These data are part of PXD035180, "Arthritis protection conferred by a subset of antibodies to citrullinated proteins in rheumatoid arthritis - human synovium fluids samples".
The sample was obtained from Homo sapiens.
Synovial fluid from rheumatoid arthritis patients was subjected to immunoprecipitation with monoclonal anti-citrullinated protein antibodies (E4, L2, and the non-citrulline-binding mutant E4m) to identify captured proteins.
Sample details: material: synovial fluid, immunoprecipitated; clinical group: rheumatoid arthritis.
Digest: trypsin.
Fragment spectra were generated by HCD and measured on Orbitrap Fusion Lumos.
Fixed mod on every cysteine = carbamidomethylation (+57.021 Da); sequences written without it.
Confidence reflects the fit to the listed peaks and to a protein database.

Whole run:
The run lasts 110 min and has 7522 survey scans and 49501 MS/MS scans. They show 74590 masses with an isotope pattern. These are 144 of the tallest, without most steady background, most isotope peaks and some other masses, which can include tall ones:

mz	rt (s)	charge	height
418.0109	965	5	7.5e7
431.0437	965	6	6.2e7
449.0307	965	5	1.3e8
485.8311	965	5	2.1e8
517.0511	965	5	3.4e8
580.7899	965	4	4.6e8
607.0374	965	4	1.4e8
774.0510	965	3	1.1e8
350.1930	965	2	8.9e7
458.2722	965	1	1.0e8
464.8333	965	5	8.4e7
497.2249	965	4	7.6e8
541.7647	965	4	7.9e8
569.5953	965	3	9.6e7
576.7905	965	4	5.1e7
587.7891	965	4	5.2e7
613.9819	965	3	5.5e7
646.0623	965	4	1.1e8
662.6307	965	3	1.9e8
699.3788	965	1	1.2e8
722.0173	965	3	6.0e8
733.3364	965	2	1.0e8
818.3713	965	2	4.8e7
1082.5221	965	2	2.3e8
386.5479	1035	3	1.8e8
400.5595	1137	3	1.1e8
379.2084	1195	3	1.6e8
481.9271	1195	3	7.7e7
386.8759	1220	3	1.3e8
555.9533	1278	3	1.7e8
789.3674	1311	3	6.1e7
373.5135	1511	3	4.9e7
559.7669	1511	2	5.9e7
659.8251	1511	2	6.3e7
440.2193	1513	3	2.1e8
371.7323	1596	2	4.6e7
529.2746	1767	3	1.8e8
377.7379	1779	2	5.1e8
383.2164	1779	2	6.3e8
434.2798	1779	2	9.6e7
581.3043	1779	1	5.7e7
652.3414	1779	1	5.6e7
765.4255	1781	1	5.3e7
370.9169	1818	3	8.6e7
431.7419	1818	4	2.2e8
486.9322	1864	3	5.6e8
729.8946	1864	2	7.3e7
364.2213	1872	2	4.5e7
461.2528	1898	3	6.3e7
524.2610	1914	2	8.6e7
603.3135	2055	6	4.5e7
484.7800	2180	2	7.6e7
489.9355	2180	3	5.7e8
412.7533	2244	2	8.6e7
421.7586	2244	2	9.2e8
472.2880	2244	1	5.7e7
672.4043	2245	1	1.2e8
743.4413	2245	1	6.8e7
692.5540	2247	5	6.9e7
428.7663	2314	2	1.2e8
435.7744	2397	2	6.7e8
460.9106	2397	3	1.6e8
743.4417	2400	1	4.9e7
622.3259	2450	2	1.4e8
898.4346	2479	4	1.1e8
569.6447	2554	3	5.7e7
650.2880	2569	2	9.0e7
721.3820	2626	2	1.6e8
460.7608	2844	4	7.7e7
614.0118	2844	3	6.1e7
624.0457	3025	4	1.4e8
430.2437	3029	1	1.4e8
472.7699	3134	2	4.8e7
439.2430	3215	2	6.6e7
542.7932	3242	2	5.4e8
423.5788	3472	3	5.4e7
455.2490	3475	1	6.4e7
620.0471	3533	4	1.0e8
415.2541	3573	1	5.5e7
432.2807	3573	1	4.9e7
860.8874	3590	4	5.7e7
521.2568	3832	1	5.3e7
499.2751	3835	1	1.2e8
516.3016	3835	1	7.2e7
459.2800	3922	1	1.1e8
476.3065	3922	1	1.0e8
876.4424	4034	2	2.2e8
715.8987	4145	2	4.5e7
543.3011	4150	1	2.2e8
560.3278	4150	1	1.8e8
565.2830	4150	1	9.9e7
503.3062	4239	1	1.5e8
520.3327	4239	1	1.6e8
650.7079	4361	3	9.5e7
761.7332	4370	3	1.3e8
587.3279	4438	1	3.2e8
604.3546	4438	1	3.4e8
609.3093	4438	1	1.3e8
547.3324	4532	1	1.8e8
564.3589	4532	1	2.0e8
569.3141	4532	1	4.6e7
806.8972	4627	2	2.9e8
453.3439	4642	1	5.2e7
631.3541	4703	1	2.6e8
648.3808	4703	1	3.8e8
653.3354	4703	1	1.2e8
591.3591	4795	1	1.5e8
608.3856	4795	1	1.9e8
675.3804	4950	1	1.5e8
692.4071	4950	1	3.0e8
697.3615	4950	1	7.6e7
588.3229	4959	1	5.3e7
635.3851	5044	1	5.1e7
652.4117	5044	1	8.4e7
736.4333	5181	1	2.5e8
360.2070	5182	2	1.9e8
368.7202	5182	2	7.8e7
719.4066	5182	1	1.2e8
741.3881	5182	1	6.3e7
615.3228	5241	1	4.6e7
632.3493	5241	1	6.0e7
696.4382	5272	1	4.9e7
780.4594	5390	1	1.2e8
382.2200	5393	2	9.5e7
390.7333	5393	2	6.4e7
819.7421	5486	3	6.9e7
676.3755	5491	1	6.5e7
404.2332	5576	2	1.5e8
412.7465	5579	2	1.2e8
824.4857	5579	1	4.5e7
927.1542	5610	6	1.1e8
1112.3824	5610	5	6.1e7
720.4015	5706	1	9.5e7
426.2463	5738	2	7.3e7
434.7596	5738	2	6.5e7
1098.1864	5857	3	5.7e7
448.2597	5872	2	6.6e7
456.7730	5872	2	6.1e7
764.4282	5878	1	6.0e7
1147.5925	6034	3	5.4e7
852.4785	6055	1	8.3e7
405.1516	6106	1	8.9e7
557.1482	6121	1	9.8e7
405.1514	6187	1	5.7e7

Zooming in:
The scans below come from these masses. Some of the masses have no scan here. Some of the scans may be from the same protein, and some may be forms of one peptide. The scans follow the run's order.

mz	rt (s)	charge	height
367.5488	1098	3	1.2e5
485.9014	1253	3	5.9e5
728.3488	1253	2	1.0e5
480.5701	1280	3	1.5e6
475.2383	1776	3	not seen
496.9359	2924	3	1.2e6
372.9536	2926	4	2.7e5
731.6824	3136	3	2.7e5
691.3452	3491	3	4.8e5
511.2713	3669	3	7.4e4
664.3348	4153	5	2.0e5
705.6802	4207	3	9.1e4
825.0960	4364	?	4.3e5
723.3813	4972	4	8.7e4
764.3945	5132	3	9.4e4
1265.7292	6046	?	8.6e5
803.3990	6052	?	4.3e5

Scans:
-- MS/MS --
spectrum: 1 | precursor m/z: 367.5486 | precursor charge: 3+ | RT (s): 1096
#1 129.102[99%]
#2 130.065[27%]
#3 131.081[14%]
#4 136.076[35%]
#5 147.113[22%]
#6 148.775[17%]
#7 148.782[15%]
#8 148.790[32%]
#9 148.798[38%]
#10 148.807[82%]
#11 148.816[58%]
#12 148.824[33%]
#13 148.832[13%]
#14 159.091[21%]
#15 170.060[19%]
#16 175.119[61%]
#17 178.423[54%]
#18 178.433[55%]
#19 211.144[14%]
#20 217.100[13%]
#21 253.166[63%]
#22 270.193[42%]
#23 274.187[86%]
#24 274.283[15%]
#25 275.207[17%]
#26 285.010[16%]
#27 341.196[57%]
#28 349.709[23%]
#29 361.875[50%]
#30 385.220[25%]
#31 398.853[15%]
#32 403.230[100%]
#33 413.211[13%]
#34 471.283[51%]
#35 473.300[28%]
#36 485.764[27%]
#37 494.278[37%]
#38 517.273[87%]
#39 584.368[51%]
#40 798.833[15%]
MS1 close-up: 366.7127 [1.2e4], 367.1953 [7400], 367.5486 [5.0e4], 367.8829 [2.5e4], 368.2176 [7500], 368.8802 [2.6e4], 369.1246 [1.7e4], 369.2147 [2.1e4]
Potential peptides:
#1 IRWKNEVR | very strong, 99%
Labelled peaks:
y1 175.12
y2 274.19
y3 403.23
y4 517.27
y7++ 494.28
b2 270.19
b4 584.37
b5++ 349.71
y3-H2O 385.22
y7-NH3++ 485.76
b2-NH3 253.17
b5-NH3++ 341.20
p-NH3+++ 361.88
int(RWK) 471.28
W immonium 159.09

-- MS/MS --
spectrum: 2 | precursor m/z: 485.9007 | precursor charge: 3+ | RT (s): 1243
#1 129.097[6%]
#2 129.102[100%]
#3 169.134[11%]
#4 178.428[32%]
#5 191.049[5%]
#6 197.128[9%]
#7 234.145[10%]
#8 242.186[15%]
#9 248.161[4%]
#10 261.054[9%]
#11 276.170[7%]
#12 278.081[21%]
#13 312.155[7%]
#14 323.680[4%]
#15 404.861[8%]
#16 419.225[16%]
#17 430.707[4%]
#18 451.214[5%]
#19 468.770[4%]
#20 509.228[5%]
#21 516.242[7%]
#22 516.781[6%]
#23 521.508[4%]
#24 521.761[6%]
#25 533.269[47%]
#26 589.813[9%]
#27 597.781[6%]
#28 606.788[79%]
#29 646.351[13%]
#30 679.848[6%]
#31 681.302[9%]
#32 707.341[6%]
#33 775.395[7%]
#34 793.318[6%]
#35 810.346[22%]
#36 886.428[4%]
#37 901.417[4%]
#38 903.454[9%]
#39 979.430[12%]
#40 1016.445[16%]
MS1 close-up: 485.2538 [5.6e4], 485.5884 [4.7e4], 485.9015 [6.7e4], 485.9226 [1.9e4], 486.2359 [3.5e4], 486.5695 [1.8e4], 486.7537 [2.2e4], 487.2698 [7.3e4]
Potential peptides:
#1 M[+31.9898]NFKQELNGNTK | strong, 90%
Labelled peaks:
y2 248.16
y4 419.23
y5 533.27
y6 646.35
y6++ 323.68
y7 775.40
y8 903.45
y10++ 589.81
b2 278.08
b5 681.30
b6 810.35
y1-H2O 129.10
y5-NH3 516.24
y8-NH3 886.43
b2-NH3 261.05
b6-NH3 793.32

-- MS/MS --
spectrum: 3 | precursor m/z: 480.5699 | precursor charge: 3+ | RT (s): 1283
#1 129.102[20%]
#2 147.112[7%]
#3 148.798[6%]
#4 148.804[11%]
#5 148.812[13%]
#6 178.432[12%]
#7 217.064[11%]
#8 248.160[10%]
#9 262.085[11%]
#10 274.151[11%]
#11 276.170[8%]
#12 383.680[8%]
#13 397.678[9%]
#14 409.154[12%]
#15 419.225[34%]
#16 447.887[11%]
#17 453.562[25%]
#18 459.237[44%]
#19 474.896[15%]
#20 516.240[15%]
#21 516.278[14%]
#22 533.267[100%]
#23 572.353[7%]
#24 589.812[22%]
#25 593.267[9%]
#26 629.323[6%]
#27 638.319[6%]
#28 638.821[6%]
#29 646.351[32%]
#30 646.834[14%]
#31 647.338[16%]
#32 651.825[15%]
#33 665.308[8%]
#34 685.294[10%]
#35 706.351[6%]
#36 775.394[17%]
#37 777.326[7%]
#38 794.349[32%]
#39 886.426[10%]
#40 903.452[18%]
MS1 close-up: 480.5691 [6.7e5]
Against scan 2, the neutral mass is about 15.99 Da lighter. Recurring here: scan 2's y2, y4, y5, y6, y7, y8 and y10++. Moved by the same mass: scan 2's b2 to 262.09, b5 to 665.31, b6 to 794.35.
Potential peptides:
#1 M[+15.9949]NFKQELNGNTK | very strong, 99%
Labelled peaks:
y1 147.11
y2 248.16
y4 419.23
y5 533.27
y6 646.35
y7 775.39
y8 903.45
y9++ 516.28
y10++ 589.81
y11++ 646.83
b2 262.09
b3 409.15
b5 665.31
b6 794.35
b6++ 397.68
y1-H2O 129.10
y5-NH3 516.24
y6-NH3 629.32
y8-NH3 886.43
y11-NH3++ 638.32
b6-NH3 777.33
p-CH4SO+++ 459.24
p-NH3+++ 474.90
int(FK) 276.17
y11-NH3++ 13C 638.82
y11++ 13C 647.34

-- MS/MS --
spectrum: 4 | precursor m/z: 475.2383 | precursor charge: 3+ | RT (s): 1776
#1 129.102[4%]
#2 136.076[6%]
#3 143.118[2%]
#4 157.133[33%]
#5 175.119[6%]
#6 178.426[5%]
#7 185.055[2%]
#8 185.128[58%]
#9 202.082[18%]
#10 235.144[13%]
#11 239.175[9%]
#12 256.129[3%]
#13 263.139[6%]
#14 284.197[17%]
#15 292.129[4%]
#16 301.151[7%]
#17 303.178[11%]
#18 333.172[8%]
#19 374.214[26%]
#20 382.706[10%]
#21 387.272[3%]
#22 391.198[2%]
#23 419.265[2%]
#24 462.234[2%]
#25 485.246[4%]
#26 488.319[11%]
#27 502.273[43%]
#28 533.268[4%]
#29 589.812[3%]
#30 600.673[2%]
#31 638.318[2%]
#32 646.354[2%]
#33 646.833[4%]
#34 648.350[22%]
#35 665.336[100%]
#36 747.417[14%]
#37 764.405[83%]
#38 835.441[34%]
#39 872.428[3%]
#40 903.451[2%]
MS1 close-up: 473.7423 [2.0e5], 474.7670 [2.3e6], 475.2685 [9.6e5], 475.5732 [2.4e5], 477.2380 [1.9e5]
Relative to scan 3, the neutral mass is about 15.99 Da lighter. Shared peaks include scan 3's y5, y6, y8, y10++ and y11++.
Potential peptides:
#1 MNFKQELNGNTK | strong, 90%
Labelled peaks:
y5 533.27
y6 646.35
y8 903.45
y10++ 589.81
y11++ 646.83
y1-H2O 129.10
y11-NH3++ 638.32
Likely co-fragmented peptide: LAVYQAGAR, charge 2, m/z 474.77; its peaks: y1 175.12, b2 185.13, b3 284.20, y3 303.18, y4 374.21, y5 502.27, y6 665.34, y7 764.41, y8 835.44

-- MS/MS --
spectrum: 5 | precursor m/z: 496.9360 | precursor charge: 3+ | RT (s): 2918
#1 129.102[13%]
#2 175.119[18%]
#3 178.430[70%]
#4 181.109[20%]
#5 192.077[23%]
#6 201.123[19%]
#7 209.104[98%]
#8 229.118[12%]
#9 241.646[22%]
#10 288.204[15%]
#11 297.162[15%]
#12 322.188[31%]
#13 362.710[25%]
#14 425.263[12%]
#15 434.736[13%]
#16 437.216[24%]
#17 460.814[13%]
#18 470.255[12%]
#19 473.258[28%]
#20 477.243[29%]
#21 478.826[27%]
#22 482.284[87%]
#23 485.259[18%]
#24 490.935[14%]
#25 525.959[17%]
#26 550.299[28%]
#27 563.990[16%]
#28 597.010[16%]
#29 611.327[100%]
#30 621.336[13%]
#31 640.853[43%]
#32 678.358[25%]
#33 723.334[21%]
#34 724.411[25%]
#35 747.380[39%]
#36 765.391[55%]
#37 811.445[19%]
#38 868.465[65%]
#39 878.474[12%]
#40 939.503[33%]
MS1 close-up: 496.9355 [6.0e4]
Potential peptides:
#1 AHLDIAGSLEGHLR | very strong, 99%
Labelled peaks:
y1 175.12
y2 288.20
y3 425.26
y4 482.28
y4++ 241.65
y5 611.33
y6 724.41
y6++ 362.71
y7 811.45
y8 868.47
y8++ 434.74
y9 939.50
y9++ 470.26
y12++ 640.85
y13+++ 473.26
b2 209.10
b3 322.19
b4 437.22
b5 550.30
b6 621.34
b7 678.36
b8 765.39
b9 878.47
y5-H2O++ 297.16
b8-H2O 747.38
a2 181.11
p-H2O+++ 490.94
int(SL) 201.12
int(LD) 229.12

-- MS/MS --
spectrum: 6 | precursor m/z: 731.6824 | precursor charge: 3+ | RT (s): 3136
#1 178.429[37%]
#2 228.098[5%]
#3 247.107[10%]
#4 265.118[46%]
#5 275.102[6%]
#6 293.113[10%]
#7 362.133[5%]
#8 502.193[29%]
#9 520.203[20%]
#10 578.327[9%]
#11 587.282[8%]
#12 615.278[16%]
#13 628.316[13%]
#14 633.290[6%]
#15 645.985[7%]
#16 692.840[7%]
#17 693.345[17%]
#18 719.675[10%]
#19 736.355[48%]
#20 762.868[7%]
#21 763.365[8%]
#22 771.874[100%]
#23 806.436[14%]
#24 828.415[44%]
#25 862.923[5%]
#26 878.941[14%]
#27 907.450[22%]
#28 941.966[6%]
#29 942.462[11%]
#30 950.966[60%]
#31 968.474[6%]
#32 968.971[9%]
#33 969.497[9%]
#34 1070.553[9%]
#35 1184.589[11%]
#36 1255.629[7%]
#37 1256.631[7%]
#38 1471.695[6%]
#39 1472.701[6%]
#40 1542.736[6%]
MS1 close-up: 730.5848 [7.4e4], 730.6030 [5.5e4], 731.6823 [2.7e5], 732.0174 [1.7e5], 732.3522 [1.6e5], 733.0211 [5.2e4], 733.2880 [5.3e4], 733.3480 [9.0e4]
Potential peptides:
#1 EYSGTIASEANTYLN[+0.9840]SKSTR | very strong, 99%
Labelled peaks:
y5 578.33
y6 693.35
y7 806.44
y8 969.50
y9 1070.55
y10 1184.59
y11 1255.63
y11++ 628.32
y12++ 692.84
y13 1471.70
y13++ 736.36
y14 1542.74
y14++ 771.87
y15++ 828.42
y16++ 878.94
y17++ 907.45
y18++ 950.97
b2 293.11
y14-H2O++ 762.87
y14-NH3++ 763.37
y18-H2O++ 941.97
y18-NH3++ 942.46
b2-H2O 275.10
b3-H2O 362.13
b5-H2O 520.20
b6-H2O 633.29
a2 265.12
y11 13C 1256.63
y13 13C 1472.70

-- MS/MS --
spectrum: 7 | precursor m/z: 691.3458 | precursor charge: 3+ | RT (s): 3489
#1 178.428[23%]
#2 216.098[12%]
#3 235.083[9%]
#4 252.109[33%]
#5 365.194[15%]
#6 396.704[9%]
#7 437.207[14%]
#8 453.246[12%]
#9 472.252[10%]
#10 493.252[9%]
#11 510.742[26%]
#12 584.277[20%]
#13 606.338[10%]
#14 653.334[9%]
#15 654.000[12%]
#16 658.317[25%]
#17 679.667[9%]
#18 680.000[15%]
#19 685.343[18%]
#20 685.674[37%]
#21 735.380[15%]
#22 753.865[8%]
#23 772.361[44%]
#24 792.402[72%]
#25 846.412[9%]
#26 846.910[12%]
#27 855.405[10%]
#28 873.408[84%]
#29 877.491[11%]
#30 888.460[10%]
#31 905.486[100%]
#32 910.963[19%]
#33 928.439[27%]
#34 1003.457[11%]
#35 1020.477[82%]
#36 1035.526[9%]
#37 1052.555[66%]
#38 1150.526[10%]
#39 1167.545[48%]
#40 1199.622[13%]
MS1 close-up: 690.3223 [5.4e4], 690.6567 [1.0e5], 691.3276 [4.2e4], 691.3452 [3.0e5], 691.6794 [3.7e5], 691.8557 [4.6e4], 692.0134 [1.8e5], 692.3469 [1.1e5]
Potential peptides:
#1 NHLQLEGLFFTNGEHTSK | very strong, 99%
Labelled peaks:
y4 472.25
y6 658.32
y7 772.36
y8 873.41
y8++ 437.21
y9 1020.48
y9++ 510.74
y10 1167.55
y10++ 584.28
y16++ 910.96
y17+++ 653.33
b2 252.11
b3 365.19
b4 493.25
b5 606.34
b6 735.38
b7 792.40
b7++ 396.70
b8 905.49
b8++ 453.25
b9 1052.56
b10 1199.62
y8-H2O 855.41
y9-NH3 1003.46
y10-NH3 1150.53
b2-NH3 235.08
b8-NH3 888.46
b9-NH3 1035.53
a8 877.49
p-H2O+++ 685.34
p-NH3+++ 685.67
int(TN) 216.10

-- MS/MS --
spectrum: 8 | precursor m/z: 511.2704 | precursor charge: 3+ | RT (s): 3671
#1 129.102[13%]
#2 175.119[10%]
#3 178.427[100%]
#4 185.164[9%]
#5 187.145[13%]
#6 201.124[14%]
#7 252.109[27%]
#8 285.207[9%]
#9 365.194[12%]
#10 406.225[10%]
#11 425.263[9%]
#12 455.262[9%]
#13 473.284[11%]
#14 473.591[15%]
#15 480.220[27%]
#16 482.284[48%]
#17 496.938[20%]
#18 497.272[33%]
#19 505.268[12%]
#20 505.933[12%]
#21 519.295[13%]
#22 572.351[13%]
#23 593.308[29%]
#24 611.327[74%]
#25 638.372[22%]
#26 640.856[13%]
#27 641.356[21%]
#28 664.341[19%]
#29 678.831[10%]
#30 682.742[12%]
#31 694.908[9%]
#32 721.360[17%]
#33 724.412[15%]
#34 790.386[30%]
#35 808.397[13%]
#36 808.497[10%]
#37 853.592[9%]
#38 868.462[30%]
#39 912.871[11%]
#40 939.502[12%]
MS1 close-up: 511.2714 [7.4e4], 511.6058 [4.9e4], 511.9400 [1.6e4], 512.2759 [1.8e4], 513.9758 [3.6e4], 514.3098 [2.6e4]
Compared with scan 5, this peptide measures about 43.00 Da heavier. Shared peaks include scan 5's y1, y3, y4, y5, y6, y8, y9 and y12++. Moved by the same mass: scan 5's b2 to 252.11, b3 to 365.19, b4 to 480.22, b5 to 593.31, b6 to 664.34.
Potential peptides:
#1 [+43.0058]-AHLDIAGSLEGHLR | strong, 85%
#2 another sequence or form | very weak, 15%
Labelled peaks:
y1 175.12
y3 425.26
y4 482.28
y5 611.33
y6 724.41
y7++ 406.23
y8 868.46
y9 939.50
y12++ 640.86
b2 252.11
b3 365.19
b4 480.22
b5 593.31
b6 664.34
b7 721.36
b8 808.40
b8-H2O 790.39
p-H2O+++ 505.27
int(SL) 201.12

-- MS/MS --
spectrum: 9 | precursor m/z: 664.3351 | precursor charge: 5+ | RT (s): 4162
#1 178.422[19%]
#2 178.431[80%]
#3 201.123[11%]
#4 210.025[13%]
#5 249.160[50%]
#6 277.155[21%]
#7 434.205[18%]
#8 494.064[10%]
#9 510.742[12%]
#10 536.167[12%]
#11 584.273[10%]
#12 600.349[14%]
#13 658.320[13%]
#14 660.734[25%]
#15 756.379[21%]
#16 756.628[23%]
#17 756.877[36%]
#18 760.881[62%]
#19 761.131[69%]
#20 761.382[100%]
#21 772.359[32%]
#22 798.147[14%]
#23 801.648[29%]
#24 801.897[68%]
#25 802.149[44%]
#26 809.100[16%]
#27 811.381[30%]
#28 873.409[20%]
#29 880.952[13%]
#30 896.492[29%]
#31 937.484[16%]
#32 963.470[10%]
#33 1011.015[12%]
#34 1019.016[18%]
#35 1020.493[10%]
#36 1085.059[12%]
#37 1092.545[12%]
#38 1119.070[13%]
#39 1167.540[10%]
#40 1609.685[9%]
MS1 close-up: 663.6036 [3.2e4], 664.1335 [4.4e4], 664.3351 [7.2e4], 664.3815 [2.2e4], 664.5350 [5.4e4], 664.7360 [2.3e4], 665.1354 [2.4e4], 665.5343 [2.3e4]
Potential peptides:
#1 IYSLWEHSTKNHLQLEGLFFTNGEHTSK as its M+1 isotope | strong, 90%
Labelled peaks:
y6 658.32
y7 772.36
y8 873.41
y9++ 510.74
y10 1167.54
y10++ 584.27
b2 277.16
b17++ 1019.02
a2 249.16
p-NH3^5 660.73

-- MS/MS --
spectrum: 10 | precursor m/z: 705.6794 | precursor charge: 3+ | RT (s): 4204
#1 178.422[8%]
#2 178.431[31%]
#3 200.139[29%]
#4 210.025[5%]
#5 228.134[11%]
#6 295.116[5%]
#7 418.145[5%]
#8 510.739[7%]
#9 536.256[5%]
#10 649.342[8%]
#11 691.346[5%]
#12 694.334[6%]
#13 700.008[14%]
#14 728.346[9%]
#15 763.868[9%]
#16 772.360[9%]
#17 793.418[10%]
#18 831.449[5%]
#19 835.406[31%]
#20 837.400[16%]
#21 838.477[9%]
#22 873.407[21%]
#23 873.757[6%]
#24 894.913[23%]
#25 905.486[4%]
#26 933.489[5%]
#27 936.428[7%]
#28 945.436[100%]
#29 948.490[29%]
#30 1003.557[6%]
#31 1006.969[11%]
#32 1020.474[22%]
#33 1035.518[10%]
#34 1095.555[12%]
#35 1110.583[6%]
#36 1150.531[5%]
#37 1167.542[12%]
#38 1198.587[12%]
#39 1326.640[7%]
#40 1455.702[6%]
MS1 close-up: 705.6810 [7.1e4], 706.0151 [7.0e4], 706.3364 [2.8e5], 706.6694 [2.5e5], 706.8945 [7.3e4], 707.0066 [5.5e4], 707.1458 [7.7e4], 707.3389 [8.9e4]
Potential peptides:
#1 [+43.0058]-NHLQLEGLFFTNGEHTSK | weak, 40%
#2 another sequence or form | weak, 60%
Labelled peaks:
y7 772.36
y8 873.41
y9 1020.47
y9++ 510.74
y10 1167.54
b2 295.12
b4 536.26
b5 649.34
b7 835.41
b8 948.49
b9 1095.56
b11-NH3 1326.64
p-NH3+++ 700.01

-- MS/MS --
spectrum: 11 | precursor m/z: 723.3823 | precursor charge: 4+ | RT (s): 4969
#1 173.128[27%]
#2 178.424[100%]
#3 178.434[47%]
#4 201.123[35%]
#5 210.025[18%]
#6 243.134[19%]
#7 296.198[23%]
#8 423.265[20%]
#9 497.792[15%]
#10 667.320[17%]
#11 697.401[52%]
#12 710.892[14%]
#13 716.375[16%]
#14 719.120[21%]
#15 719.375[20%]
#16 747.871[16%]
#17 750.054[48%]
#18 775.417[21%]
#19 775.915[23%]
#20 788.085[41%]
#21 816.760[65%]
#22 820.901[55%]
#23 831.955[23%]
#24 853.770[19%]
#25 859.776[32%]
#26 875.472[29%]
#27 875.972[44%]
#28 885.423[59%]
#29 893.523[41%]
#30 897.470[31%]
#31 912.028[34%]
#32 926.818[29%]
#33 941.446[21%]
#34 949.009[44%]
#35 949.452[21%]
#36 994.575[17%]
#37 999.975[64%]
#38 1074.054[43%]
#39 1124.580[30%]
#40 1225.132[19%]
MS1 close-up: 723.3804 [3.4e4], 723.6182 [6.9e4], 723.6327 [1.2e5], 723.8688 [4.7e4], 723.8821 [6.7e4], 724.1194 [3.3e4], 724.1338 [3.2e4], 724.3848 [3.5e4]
Potential peptides:
#1 LSLESLTSYFSIESSTKGDVKGSVLSR | strong, 90%
Labelled peaks:
y8++ 423.27
y14++ 710.89
y15++ 775.42
y16++ 831.96
y17++ 875.47
y18++ 949.01
y20++ 1074.05
y20+++ 716.38
y21++ 1124.58
y21+++ 750.05
y23+++ 816.76
y24+++ 859.78
y25+++ 897.47
b2 201.12
b3-H2O 296.20
a2 173.13
p-NH3++++ 719.12
p-NH3++++ 13C 719.38
y15++ 13C 775.92
y17++ 13C 875.97

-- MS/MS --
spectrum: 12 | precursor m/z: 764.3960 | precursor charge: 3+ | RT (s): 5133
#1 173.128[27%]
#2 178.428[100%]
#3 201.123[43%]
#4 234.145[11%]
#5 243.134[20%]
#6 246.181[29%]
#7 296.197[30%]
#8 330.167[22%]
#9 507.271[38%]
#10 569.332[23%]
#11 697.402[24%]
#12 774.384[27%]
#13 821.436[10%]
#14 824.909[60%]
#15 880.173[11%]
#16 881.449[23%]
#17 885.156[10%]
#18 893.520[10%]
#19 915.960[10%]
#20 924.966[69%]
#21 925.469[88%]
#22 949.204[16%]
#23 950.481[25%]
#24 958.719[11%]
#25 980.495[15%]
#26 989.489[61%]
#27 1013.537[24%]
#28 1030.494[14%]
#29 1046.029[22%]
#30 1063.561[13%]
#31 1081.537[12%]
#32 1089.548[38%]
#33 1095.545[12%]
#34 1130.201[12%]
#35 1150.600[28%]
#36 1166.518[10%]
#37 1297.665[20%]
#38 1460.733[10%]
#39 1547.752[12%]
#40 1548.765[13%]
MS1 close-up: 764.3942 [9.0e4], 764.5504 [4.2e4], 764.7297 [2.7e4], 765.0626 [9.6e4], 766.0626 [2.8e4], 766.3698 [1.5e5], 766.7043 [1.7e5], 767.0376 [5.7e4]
Compared with scan 11, the neutral mass is about 599.33 Da lighter. Recurring here: that scan's b2. Moved by the same mass, divided by the ion's charge: scan 11's y20++ to 774.38 (y14++ here), y21++ to 824.91 (y15++ here).
Potential peptides:
#1 LSLESLTSYFSIESSTKGDVK | very strong, 99%
Labelled peaks:
y2 246.18
y8 821.44
y9 950.48
y10 1063.56
y11 1150.60
y12 1297.67
y13 1460.73
y14 1547.75
y14++ 774.38
y15++ 824.91
y16++ 881.45
y17++ 924.97
y18++ 989.49
y19++ 1046.03
y20++ 1089.55
b2 201.12
y17-H2O++ 915.96
b3-H2O 296.20
a2 173.13
int(LE) 243.13
int(SLE) 330.17
y17++ 13C 925.47
y14 13C 1548.77

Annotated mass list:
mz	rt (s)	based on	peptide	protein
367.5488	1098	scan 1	IRWKNEVR	APOB
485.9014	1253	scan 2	M[+31.9898]NFKQELNGNTK	APOB
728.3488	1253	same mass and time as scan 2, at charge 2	M[+31.9898]NFKQELNGNTK	APOB
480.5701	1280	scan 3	M[+15.9949]NFKQELNGNTK	APOB
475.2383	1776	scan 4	MNFKQELNGNTK	APOB
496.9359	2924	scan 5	AHLDIAGSLEGHLR	APOB
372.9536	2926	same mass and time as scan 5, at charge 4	AHLDIAGSLEGHLR	APOB
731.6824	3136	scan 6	EYSGTIASEANTYLN[+0.9840]SKSTR	APOB
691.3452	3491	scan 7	NHLQLEGLFFTNGEHTSK	APOB
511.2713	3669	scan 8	[+43.0058]-AHLDIAGSLEGHLR	APOB
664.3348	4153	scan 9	IYSLWEHSTKNHLQLEGLFFTNGEHTSK as its M+1 isotope	APOB
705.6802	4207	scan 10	[+43.0058]-NHLQLEGLFFTNGEHTSK (only a guess)	APOB, if the peptide is right
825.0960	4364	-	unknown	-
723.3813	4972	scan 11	LSLESLTSYFSIESSTKGDVKGSVLSR	APOB
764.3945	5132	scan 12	LSLESLTSYFSIESSTKGDVK	APOB
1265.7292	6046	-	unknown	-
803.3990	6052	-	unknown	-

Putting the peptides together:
- Scans 1, 2, 3, 4, 5, 6, 7, 8, 9, 11 and 12: 8 peptides of Apolipoprotein B-100 (APOB, P04114). These scans cover residues 3438-3449, 3481-3527, 3559-3586, 3631-3638 and 3657-3670 of its 4563 residues. Scan 10 may belong here too.